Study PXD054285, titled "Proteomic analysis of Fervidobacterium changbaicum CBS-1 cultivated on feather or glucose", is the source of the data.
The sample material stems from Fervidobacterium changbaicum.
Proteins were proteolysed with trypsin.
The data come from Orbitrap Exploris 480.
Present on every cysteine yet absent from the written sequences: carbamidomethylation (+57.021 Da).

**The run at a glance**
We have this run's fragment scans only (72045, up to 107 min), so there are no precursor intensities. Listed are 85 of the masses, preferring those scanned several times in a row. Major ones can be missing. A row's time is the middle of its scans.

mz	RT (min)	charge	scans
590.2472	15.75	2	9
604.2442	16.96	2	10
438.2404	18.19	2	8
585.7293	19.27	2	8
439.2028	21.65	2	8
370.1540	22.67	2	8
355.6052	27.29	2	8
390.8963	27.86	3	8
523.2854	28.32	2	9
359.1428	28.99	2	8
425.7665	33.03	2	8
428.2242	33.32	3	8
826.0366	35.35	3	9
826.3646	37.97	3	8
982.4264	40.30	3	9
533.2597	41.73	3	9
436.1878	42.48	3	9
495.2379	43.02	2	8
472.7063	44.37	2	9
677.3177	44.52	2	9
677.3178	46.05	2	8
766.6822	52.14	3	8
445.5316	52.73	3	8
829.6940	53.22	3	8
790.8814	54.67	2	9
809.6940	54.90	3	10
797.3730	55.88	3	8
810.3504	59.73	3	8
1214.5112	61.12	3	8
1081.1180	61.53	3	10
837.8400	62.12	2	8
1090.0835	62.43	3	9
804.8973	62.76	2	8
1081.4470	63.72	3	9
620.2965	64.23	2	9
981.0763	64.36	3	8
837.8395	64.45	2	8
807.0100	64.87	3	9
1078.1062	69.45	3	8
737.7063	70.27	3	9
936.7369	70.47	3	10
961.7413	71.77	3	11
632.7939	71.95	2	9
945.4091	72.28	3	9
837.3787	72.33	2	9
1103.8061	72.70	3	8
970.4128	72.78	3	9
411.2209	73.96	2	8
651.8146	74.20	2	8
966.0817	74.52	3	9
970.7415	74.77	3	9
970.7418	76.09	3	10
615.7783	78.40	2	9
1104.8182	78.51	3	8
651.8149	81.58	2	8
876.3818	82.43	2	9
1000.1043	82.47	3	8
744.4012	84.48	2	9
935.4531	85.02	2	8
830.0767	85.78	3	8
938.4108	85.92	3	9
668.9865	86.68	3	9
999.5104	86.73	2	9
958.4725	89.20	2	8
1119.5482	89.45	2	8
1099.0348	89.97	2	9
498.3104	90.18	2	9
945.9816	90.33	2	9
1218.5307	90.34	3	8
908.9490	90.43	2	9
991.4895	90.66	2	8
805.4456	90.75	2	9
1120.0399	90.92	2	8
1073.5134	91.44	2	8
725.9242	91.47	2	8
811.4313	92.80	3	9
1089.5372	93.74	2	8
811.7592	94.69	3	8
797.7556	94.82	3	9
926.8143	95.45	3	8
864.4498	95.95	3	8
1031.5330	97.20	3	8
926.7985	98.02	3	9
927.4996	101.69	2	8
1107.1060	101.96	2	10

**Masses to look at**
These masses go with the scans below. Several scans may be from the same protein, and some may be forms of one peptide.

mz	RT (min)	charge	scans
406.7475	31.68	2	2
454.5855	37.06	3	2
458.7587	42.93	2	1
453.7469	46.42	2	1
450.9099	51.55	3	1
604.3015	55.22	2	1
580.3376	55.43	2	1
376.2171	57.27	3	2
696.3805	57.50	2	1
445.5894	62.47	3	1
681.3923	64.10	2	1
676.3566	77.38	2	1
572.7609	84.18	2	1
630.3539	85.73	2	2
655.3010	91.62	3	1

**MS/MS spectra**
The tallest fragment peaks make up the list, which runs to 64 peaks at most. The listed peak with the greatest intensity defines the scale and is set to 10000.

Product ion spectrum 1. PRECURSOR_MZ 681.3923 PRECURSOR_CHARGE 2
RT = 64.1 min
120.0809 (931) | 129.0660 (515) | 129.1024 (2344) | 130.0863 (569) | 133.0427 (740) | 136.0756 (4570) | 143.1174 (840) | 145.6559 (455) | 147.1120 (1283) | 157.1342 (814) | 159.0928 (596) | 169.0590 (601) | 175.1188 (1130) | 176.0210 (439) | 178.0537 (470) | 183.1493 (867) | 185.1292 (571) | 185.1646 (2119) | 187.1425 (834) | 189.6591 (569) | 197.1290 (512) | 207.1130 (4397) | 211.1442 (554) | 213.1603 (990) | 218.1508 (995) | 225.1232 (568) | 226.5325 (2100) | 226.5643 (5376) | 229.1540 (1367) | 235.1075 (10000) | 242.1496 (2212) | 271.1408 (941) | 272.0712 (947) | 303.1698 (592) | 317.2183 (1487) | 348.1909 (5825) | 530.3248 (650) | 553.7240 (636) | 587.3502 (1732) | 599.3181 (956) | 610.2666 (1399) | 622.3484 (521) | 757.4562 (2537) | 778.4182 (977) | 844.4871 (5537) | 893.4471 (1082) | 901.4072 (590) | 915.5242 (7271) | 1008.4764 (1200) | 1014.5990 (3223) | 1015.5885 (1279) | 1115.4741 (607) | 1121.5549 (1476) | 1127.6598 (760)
What each peak is: 147.1120 y1+ +K, 218.1508 y2+ +A, 317.2183 y3+ +V, 530.3248 y5+ +NV, 587.3502 y6+ +G, 757.4562 y8+ +GI, 844.4871 y9+ +S, 915.5242 y10+ +A, 1014.5990 y11+ +V, 235.1075 b2+ +AY, 348.1909 b3+ +I, 129.1024 y1-H2O+, 130.0863 y1-NH3+, 207.1130 a2+, 185.1646 internal IV-CO, 213.1603 internal IV, 271.1408 internal GNV, 136.0756 immonium Y
Leading candidate: AYIVASGIGNVVAK
Confidence: almost certain
Lower-ranked matches: none

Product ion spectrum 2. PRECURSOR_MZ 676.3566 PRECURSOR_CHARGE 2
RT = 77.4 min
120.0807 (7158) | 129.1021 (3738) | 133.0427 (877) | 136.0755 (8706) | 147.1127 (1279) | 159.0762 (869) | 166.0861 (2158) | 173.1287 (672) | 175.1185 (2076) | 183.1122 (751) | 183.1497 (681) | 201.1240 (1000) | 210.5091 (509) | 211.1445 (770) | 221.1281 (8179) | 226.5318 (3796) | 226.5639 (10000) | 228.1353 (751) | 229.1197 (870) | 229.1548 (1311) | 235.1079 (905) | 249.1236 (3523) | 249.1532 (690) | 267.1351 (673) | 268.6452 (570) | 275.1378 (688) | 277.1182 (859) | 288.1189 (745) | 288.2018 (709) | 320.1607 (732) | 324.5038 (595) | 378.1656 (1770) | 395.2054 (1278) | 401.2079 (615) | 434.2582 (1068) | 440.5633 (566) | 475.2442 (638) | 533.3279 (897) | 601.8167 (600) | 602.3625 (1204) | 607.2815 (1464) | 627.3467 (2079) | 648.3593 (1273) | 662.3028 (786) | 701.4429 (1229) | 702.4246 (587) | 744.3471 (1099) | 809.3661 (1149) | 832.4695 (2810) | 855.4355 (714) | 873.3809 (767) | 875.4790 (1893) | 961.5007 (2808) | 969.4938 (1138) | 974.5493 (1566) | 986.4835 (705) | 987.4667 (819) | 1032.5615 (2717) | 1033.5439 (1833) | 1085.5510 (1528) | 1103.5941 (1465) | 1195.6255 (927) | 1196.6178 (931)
What each peak is: -
Leading candidate: not identified

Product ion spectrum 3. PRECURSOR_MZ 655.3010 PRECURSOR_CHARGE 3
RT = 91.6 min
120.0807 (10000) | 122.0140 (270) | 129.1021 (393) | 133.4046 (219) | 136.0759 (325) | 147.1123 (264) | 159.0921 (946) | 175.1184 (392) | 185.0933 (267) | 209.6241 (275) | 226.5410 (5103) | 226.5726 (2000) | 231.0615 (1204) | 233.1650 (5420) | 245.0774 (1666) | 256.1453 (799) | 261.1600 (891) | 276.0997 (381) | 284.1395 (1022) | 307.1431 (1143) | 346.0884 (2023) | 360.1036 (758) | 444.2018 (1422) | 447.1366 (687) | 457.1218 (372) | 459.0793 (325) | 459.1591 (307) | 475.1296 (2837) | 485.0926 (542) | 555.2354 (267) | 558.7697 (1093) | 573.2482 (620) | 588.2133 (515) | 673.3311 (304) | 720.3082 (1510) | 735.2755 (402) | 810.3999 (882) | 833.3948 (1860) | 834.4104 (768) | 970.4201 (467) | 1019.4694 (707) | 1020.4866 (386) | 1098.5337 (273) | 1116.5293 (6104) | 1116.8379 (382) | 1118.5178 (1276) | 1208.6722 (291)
What each peak is: 147.1123 y1+ +K, 307.1431 y2+ +C, 444.2018 y3+ +H, 573.2482 y4+ +E, 720.3082 y5+ +F, 833.3948 y6+ +L, 1019.4694 y7+ +W, 1116.5293 y8+ +P, 558.7697 y8++, 261.1600 b2+ +FI, 735.2755 b6+, 129.1021 y1-H2O+, 555.2354 y4-H2O+, 1098.5337 y8-H2O+, 233.1650 a2+, 231.0615 internal DD, 245.0774 internal DE, 256.1453 internal PW-CO, 284.1395 internal PW, 346.0884 internal DDD, 360.1036 internal DDE, 475.1296 internal DDDE, 673.3311 internal PWLFE, 120.0807 immonium F, 159.0921 immonium W
Leading candidate: FIDDDEIPWLFEHCK
Confidence: almost certain
Lower-ranked matches: none

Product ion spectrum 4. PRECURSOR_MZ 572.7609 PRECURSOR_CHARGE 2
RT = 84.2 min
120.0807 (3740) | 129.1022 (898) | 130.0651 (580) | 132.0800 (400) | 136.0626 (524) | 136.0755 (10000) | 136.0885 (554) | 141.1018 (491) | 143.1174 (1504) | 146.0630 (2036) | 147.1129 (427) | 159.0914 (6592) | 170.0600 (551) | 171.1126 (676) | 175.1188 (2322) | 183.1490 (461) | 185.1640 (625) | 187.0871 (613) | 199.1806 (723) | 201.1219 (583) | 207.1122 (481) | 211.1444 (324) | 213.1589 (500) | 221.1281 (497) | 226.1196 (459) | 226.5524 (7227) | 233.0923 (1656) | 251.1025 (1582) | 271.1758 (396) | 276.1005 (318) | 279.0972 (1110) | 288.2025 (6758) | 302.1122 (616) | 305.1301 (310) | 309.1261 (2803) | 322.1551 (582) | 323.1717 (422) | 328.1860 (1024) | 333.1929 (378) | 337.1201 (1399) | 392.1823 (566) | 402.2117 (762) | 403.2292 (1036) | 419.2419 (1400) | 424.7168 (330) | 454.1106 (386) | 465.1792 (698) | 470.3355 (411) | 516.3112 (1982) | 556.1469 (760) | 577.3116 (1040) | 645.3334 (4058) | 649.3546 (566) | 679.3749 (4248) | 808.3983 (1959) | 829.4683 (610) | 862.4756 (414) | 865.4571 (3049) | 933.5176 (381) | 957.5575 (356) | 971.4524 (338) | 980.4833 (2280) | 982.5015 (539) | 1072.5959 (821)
What each peak is: -
Leading candidate: not identified
Part of the spectrum fits: YDWYLDLR, 2+, precursor 572.28. Ions: 175.1188 y1+, 279.0972 b2+, 288.2025 y2+, 403.2292 y3+, 465.1792 b3+, 516.3112 y4+, 679.3749 y5+, 865.4571 y6+, 980.4833 y7+

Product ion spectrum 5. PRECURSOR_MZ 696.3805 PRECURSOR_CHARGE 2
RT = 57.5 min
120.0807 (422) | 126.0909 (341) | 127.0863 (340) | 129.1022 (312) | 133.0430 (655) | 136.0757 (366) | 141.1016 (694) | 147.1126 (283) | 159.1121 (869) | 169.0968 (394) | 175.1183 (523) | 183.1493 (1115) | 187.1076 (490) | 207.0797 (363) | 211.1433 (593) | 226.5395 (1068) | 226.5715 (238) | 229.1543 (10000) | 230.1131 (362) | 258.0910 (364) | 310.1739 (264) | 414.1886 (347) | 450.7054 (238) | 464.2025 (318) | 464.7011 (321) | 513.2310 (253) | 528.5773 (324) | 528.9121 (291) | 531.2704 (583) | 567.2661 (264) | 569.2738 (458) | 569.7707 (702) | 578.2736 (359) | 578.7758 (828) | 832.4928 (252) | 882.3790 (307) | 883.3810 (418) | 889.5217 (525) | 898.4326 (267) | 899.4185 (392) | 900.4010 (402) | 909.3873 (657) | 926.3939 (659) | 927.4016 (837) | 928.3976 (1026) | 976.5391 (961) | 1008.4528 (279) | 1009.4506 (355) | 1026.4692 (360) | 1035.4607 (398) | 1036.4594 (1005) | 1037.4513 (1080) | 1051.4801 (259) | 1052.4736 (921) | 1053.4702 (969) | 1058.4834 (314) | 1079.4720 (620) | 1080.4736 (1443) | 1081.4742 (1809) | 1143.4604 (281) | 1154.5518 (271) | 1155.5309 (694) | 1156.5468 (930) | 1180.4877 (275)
What each peak is: 147.1126 y1+ +K, 310.1739 y2+ +Y, 832.4928 y7+, 889.5217 y8+ +G, 976.5391 y9+ +S, 187.1076 b2+ +SV, 129.1022 y1-H2O+, 169.0968 b2-H2O+, 159.1121 a2+, 136.0757 immonium Y
Leading candidate: SVTQSGPLQLAYK
Confidence: highly likely
Lower-ranked matches: none

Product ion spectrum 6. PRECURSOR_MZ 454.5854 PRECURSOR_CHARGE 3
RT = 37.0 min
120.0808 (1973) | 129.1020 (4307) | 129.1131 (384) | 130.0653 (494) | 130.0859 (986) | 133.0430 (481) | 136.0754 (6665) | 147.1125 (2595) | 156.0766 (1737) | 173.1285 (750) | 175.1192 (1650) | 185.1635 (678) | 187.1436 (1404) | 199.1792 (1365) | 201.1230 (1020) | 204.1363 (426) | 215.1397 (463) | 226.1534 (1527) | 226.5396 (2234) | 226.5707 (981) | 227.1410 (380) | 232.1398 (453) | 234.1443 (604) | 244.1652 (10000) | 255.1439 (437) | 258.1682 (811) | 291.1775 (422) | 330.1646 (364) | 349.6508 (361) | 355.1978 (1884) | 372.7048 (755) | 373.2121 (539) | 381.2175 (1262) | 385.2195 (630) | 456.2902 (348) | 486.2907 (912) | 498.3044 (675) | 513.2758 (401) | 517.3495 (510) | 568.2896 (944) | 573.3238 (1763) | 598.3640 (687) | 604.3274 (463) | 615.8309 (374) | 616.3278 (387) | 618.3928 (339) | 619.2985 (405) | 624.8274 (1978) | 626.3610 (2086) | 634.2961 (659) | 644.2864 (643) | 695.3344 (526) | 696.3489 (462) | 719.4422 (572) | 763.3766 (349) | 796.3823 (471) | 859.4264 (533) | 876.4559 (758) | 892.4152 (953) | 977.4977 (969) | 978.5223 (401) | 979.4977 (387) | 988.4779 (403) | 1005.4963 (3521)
What each peak is: 147.1125 y1+ +K, 244.1652 y2+ +P, 486.2907 y4+ +LE, 573.3238 y5+ +S, 568.2896 y9++, 624.8274 y10++ +L, 498.3044 b4+, 626.3610 b5+ +Q, 876.4559 b7+ +YS, 129.1020 y1-H2O+, 130.0859 y1-NH3+, 226.1534 y2-H2O+, 227.1410 y2-NH3+, 355.1978 y3-H2O+, 615.8309 y10-H2O++, 859.4264 b7-NH3+, 199.1792 a2+, 598.3640 a5+, 173.1285 internal SL-CO, 201.1230 internal SL, 330.1646 internal SLE, 385.2195 internal LRD, 513.2758 internal LRDQ, 129.1131 immonium R, 136.0754 immonium Y, 616.3278 y10-H2O++ M+1
Leading candidate: ILRDQYSLEPK
Confidence: almost certain
Lower-ranked matches: none

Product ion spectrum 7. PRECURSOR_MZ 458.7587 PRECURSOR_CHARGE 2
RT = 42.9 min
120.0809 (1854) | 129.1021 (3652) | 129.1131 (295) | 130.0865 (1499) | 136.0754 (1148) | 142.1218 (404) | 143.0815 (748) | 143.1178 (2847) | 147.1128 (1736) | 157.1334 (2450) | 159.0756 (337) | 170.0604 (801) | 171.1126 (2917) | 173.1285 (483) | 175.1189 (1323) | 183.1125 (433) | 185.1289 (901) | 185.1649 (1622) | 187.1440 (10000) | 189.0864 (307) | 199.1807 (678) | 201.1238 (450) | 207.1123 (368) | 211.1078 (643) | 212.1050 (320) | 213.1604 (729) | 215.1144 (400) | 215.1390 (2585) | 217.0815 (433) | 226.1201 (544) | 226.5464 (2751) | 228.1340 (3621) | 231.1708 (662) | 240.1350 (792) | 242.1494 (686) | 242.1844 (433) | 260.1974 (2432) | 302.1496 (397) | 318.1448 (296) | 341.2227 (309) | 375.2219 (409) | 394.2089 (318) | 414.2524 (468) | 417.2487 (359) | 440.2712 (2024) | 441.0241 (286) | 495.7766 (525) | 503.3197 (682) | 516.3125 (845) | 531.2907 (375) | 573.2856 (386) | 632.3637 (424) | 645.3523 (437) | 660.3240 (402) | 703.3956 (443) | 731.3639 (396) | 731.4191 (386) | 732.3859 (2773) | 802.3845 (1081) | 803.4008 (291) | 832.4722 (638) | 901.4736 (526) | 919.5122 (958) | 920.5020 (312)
What each peak is: 175.1189 y1+ +R, 417.2487 y3+ +LE, 516.3125 y4+ +V, 645.3523 y5+ +E, 732.3859 y6+ +S, 185.1289 b2+ +AL, 157.1334 a2+, 129.1131 immonium R
Leading candidate: ALSEVLER
Confidence: more likely than not
Lower-ranked matches: none
Looks chimeric with: TLVAASTVEKDIK, 3+, precursor 458.93. Ions: 147.1128 y1+, 215.1390 b2+, 260.1974 y2+, 375.2219 y3+, 503.3197 y4+, 632.3637 y5+, 832.4722 y7+, 919.5122 y8+

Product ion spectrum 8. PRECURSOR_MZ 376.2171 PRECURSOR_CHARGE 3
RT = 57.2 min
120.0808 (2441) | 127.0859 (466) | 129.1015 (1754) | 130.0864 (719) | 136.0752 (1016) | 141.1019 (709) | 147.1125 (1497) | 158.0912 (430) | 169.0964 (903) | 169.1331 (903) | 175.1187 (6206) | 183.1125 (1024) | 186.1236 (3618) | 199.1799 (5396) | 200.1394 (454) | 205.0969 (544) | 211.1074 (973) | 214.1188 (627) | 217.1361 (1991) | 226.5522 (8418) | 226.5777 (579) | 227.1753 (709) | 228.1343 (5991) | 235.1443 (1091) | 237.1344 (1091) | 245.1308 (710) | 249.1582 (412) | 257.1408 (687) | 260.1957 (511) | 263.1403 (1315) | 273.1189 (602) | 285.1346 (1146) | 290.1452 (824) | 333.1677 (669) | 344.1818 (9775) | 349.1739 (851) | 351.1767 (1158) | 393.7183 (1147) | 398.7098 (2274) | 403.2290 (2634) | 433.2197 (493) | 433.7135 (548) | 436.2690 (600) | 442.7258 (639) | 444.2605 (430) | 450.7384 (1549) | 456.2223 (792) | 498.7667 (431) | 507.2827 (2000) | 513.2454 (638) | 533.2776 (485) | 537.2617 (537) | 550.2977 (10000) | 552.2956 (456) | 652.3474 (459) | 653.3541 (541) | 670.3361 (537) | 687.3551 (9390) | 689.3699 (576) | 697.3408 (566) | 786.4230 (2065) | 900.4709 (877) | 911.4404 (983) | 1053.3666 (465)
What each peak is: 175.1187 y1+ +R, 290.1452 y2+ +D, 403.2290 y3+ +I, 550.2977 y4+ +F, 687.3551 y5+ +H, 344.1818 y5++, 786.4230 y6+ +V, 393.7183 y6++, 900.4709 y7+ +N, 450.7384 y7++, 507.2827 y8++ +L, 227.1753 b2+ +LL, 158.0912 y1-NH3+, 273.1189 y2-NH3+, 670.3361 y5-NH3+, 498.7667 y8-NH3++, 199.1799 a2+, 186.1236 internal NV-CO, 200.1394 internal LN-CO, 214.1188 internal NV, 228.1343 internal LN, 237.1344 internal VH, 257.1408 internal HF-CO, 285.1346 internal HF, 351.1767 internal NVH, 513.2454 internal HFID, 120.0808 immonium F
Leading candidate: LLNVHFIDR
Confidence: almost certain
Lower-ranked matches: none

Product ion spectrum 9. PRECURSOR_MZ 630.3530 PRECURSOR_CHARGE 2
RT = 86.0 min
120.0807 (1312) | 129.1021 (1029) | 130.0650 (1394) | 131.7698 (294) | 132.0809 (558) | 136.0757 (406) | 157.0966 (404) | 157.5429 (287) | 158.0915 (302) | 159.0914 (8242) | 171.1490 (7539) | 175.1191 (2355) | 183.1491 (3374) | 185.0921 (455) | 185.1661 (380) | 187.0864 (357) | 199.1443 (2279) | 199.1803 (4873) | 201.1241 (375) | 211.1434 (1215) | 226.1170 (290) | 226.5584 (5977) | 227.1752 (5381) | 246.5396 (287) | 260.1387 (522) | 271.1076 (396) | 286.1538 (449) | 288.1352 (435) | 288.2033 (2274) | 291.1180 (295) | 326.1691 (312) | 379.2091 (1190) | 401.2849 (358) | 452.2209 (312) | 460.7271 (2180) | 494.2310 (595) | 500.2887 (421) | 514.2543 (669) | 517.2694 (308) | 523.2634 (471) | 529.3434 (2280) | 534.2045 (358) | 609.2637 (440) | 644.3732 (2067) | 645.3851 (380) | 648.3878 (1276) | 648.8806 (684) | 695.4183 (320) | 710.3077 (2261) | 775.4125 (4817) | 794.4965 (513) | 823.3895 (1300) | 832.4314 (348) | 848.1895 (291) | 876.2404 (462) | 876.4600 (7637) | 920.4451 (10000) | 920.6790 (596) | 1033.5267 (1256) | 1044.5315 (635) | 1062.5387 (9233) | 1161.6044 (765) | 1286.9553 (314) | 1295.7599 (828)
What each peak is: 175.1191 y1+ +R, 379.2091 y3+ +FG, 494.2310 y4+ +D, 609.2637 y5+ +D, 710.3077 y6+ +T, 823.3895 y7+ +I, 920.4451 y8+ +P, 460.7271 y8++, 1033.5267 y9+ +I, 517.2694 y9++, 227.1752 b2+ +LI, 158.0915 y1-NH3+, 199.1803 a2+, 120.0807 immonium F
Leading candidate: LIIPITDDFGR
Confidence: almost certain
Lower-ranked matches: none

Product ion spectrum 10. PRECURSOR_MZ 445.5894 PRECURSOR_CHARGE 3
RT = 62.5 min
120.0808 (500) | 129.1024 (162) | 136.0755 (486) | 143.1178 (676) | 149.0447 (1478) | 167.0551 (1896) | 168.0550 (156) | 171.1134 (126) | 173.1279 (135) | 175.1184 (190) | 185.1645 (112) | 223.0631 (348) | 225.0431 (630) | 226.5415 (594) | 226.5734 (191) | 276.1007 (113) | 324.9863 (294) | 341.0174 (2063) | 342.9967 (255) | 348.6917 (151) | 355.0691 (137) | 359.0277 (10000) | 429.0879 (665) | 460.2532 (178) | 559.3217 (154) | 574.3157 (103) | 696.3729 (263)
What each peak is: 175.1184 y1+ +R, 460.2532 y4+ +IGD, 559.3217 y5+ +V, 696.3729 y6+ +H, 348.6917 y6++, 171.1134 b2+ +GI, 574.3157 y10-NH3++, 143.1178 a2+
Leading candidate: GIQLNIHVIGDR
Confidence: highly likely
Lower-ranked matches: none

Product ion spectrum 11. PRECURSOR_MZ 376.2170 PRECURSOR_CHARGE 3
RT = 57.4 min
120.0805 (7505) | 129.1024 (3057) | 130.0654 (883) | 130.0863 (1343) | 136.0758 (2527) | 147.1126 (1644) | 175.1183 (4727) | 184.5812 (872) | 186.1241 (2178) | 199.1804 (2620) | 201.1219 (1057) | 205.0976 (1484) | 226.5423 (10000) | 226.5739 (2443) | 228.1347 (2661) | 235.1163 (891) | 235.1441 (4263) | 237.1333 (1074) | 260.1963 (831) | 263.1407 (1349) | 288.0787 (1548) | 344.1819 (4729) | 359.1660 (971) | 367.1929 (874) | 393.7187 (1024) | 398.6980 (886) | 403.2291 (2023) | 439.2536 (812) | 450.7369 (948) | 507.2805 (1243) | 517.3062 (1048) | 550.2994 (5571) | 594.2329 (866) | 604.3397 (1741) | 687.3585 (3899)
The same precursor as scan 8 and at about the same time. Recurring here: scan 8's y1+, y3+, y4+, y5+, y5++, y6++, y7++ and y8++.
What each peak is: 175.1183 y1+ +R, 403.2291 y3+ +ID, 550.2994 y4+ +F, 687.3585 y5+ +H, 344.1819 y5++, 393.7187 y6++ +V, 450.7369 y7++ +N, 507.2805 y8++ +L, 199.1804 a2+, 228.1347 internal LN, 237.1333 internal VH, 120.0805 immonium F
Leading candidate: LLNVHFIDR
Confidence: almost certain
Lower-ranked matches: none

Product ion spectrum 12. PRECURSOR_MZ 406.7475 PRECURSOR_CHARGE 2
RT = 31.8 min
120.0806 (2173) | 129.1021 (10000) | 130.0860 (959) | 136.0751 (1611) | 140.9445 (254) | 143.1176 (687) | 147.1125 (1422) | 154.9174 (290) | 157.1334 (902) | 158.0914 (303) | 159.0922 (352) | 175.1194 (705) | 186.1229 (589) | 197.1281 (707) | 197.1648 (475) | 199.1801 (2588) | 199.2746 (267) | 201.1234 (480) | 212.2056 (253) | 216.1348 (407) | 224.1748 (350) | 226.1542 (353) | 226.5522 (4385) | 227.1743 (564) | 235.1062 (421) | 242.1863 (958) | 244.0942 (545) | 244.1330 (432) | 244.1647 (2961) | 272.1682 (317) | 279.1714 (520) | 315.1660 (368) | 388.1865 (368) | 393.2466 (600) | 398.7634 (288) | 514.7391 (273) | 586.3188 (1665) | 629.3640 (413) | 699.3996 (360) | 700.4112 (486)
What each peak is: 147.1125 y1+ +K, 244.1647 y2+ +P, 586.3188 y6+, 699.3996 y7+ +I, 227.1743 b2+ +LI, 129.1021 y1-H2O+, 130.0860 y1-NH3+, 226.1542 y2-H2O+, 199.1801 a2+, 244.0942 internal GEG
Leading candidate: LIGEGVPK
Confidence: about even
Lower-ranked matches: none

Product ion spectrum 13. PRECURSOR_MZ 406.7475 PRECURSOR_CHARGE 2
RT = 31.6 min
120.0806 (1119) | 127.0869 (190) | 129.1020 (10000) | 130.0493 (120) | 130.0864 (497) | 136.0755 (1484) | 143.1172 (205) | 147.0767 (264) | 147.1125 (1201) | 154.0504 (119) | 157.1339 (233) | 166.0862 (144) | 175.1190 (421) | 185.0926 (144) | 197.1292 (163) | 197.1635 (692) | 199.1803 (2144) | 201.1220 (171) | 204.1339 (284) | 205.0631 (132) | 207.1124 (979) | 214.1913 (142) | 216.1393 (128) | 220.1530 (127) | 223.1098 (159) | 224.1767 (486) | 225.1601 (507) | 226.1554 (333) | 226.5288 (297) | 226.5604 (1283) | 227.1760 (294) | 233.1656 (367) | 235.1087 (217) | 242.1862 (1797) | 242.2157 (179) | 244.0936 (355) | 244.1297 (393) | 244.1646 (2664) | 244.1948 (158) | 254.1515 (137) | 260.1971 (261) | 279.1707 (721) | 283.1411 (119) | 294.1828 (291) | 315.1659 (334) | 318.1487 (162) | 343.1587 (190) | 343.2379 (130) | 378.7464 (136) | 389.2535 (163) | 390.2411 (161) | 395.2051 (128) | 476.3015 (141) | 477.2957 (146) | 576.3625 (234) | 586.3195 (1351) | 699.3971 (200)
What each peak is: 147.1125 y1+ +K, 244.1646 y2+ +P, 343.2379 y3+ +V, 586.3195 y6+ +GEG, 699.3971 y7+ +I, 227.1760 b2+ +LI, 129.1020 y1-H2O+, 130.0864 y1-NH3+, 226.1554 y2-H2O+, 199.1803 a2+, 244.0936 internal GEG, 254.1515 internal GVP, 343.1587 internal GEGV
Leading candidate: LIGEGVPK
Confidence: more likely than not
Lower-ranked matches: none

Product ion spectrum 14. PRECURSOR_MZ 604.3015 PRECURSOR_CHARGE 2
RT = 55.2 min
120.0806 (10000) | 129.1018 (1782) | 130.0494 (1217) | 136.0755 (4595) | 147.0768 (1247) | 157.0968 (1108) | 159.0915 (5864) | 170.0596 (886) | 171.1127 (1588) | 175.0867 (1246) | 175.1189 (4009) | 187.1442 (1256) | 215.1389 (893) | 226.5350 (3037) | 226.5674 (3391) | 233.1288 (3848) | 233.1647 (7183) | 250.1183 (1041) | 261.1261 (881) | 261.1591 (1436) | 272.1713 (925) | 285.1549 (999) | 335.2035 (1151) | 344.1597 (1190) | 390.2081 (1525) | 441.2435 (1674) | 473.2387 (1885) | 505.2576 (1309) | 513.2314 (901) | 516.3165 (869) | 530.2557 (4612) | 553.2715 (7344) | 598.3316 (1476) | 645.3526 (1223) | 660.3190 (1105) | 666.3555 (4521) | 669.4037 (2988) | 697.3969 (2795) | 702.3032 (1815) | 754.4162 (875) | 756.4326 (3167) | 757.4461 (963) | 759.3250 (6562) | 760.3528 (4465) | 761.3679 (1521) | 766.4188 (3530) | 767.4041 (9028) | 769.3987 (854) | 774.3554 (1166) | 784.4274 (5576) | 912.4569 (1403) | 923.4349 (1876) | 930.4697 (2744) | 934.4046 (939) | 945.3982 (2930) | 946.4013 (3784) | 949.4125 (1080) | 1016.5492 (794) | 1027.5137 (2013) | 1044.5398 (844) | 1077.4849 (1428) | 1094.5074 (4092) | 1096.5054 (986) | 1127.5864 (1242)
What each peak is: 175.1189 y1+ +R, 516.3165 y4+ +IID, 645.3526 y5+ +E, 923.4349 y7+ +YD, 1094.5074 y9+ +GN, 171.1127 b2+ +IG, 285.1549 b3+ +N, 1077.4849 y9-NH3+, 136.0755 immonium Y
Leading candidate: IGNYDEIIDR
Confidence: highly likely
Lower-ranked matches: none
Looks chimeric with: IDRVGGVSPYTIYQSR, 3+, precursor 604.32. Ions: 390.2081 y3+, 553.2715 y4+, 598.3316 b6+, 666.3555 y5+, 697.3969 b7+, 767.4041 y6+, 784.4274 b8+, 930.4697 y7+, 1027.5137 y8+, 1044.5398 b10+

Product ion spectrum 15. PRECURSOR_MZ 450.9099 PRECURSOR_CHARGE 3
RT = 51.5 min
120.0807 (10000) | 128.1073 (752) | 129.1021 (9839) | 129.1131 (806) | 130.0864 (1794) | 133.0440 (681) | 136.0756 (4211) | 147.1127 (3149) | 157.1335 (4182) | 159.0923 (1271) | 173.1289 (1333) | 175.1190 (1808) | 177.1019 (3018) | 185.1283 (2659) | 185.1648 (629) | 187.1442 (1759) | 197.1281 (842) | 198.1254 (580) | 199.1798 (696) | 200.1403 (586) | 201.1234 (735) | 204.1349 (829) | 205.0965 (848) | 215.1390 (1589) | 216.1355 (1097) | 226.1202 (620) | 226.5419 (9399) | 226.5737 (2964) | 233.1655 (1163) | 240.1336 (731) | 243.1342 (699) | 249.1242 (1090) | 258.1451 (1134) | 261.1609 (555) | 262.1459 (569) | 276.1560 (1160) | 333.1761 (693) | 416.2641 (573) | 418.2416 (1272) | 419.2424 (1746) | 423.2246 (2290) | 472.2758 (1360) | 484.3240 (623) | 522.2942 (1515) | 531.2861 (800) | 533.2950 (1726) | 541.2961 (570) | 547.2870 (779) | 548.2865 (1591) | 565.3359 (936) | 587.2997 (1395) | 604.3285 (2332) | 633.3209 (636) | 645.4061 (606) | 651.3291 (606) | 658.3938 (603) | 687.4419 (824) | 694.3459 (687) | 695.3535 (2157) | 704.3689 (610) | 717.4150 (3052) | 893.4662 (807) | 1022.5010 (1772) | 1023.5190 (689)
What each peak is: 147.1127 y1+ +K, 276.1560 y2+ +E, 423.2246 y3+ +F, 522.2942 y4+ +V, 651.3291 y5+ +E, 893.4662 y7+ +EL, 1022.5010 y8+ +E, 201.1234 b2+ +LS, 587.2997 b5+ +KEE, 129.1021 y1-H2O+, 130.0864 y1-NH3+, 258.1451 y2-H2O+, 633.3209 y5-H2O+, 173.1289 a2+, 120.0807 immonium F
Leading candidate: LSKEELEVFEK
Confidence: almost certain
Lower-ranked matches: none

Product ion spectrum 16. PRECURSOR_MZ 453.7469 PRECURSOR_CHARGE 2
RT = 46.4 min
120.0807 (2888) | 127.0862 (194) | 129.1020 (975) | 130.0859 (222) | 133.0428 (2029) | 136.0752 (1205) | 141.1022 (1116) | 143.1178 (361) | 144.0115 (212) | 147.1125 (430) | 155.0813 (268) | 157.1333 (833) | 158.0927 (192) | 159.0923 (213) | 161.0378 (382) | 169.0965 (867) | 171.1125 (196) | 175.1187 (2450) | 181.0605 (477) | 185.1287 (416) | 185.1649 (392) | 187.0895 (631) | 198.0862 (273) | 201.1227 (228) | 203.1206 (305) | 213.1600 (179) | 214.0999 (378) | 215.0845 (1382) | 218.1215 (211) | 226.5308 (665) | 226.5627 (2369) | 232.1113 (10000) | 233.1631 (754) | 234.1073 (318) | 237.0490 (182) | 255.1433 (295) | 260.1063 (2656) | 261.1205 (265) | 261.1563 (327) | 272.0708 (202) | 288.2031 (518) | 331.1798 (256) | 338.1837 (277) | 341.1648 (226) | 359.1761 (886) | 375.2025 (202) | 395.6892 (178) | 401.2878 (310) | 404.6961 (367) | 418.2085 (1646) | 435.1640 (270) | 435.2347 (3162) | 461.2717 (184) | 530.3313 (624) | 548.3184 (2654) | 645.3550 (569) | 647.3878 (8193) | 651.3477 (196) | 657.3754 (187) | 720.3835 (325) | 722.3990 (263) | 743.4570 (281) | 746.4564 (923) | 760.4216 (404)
What each peak is: 175.1187 y1+ +R, 338.1837 y2+ +Y, 435.2347 y3+ +P, 548.3184 y4+ +L, 647.3878 y5+ +V, 746.4564 y6+ +V, 260.1063 b2+ +CV, 359.1761 b3+ +V, 158.0927 y1-NH3+, 418.2085 y3-NH3+, 341.1648 b3-H2O+, 133.0428 a1+, 232.1113 a2+, 331.1798 a3+, 185.1649 internal VL-CO, 213.1600 internal VL, 136.0752 immonium Y
Leading candidate: CVVLPYR
Confidence: almost certain
Lower-ranked matches: none

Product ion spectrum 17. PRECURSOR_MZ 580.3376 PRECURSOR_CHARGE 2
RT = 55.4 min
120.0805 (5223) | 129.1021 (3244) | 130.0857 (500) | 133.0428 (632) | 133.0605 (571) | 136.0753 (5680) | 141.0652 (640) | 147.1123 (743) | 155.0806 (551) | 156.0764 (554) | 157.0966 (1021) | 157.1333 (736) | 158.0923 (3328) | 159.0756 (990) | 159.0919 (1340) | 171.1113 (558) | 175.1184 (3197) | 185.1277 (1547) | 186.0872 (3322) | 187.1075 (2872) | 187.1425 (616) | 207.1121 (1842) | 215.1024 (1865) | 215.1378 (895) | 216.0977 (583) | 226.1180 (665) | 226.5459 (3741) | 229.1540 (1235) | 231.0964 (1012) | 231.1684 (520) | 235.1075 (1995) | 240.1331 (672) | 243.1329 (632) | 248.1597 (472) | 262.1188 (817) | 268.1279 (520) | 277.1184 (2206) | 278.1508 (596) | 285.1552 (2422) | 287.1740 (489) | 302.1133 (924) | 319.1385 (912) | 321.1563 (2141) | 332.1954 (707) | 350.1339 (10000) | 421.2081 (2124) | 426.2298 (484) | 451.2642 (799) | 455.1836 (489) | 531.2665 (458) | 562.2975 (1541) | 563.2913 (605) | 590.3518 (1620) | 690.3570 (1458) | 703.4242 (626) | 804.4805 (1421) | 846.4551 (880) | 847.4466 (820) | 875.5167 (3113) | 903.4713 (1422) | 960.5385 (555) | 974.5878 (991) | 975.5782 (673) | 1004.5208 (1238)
What each peak is: 147.1123 y1+ +K, 248.1597 y2+ +T, 590.3518 y6+, 804.4805 y8+ +TL, 875.5167 y9+ +A, 974.5878 y10+ +V, 186.0872 b2+ +NA, 285.1552 b3+ +V, 129.1021 y1-H2O+, 130.0857 y1-NH3+, 268.1279 b3-NH3+, 158.0923 a2+
Leading candidate: NAVATLGTALTK
Confidence: almost certain
Lower-ranked matches: none

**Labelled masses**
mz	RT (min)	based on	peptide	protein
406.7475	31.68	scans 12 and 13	LIGEGVPK (uncertain)	dnaG, if the peptide is right
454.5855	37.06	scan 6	ILRDQYSLEPK	Glycosyl transferase family 1 domain-containing protein (A0ABX5QTI8)
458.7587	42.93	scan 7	ALSEVLER (uncertain)	Amidohydrolase (A0ABX5QTX8), if the peptide is right
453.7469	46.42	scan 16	CVVLPYR	Glycosyl transferase family 1 domain-containing protein (A0ABX5QTI8)
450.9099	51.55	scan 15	LSKEELEVFEK	Glycosyl transferase family 1 domain-containing protein (A0ABX5QTI8)
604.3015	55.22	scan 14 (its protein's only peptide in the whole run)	IGNYDEIIDR	mutS2 (rests on one peptide)
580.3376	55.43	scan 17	NAVATLGTALTK	dnaG
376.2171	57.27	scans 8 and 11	LLNVHFIDR	Glycosyl transferase family 1 domain-containing protein (A0ABX5QTI8)
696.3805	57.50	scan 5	SVTQSGPLQLAYK	Glycosyl transferase family 1 domain-containing protein (A0ABX5QTI8)
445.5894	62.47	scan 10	GIQLNIHVIGDR	Amidohydrolase (A0ABX5QTX8)
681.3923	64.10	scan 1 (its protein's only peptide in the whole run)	AYIVASGIGNVVAK	sdaAA (rests on one peptide)
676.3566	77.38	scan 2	unknown	-
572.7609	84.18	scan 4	unknown	-
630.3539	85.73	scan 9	LIIPITDDFGR	dnaG
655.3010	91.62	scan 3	FIDDDEIPWLFEHCK	Glycosyl transferase family 1 domain-containing protein (A0ABX5QTI8)

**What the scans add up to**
- Scans 3, 5, 6, 8, 11, 15 and 16: 6 peptides of Glycosyl transferase family 1 domain-containing protein (CBS1_08505, A0ABX5QTI8). These scans cover residues 213-223, 245-288 and 333-343 of its 374 residues.
- Scans 9 and 17: 2 peptides of DNA primase (dnaG, A0ABX5QUT7). These scans cover residues 185-195 and 261-272 of its 565 residues. Scans 12 and 13 may belong here too.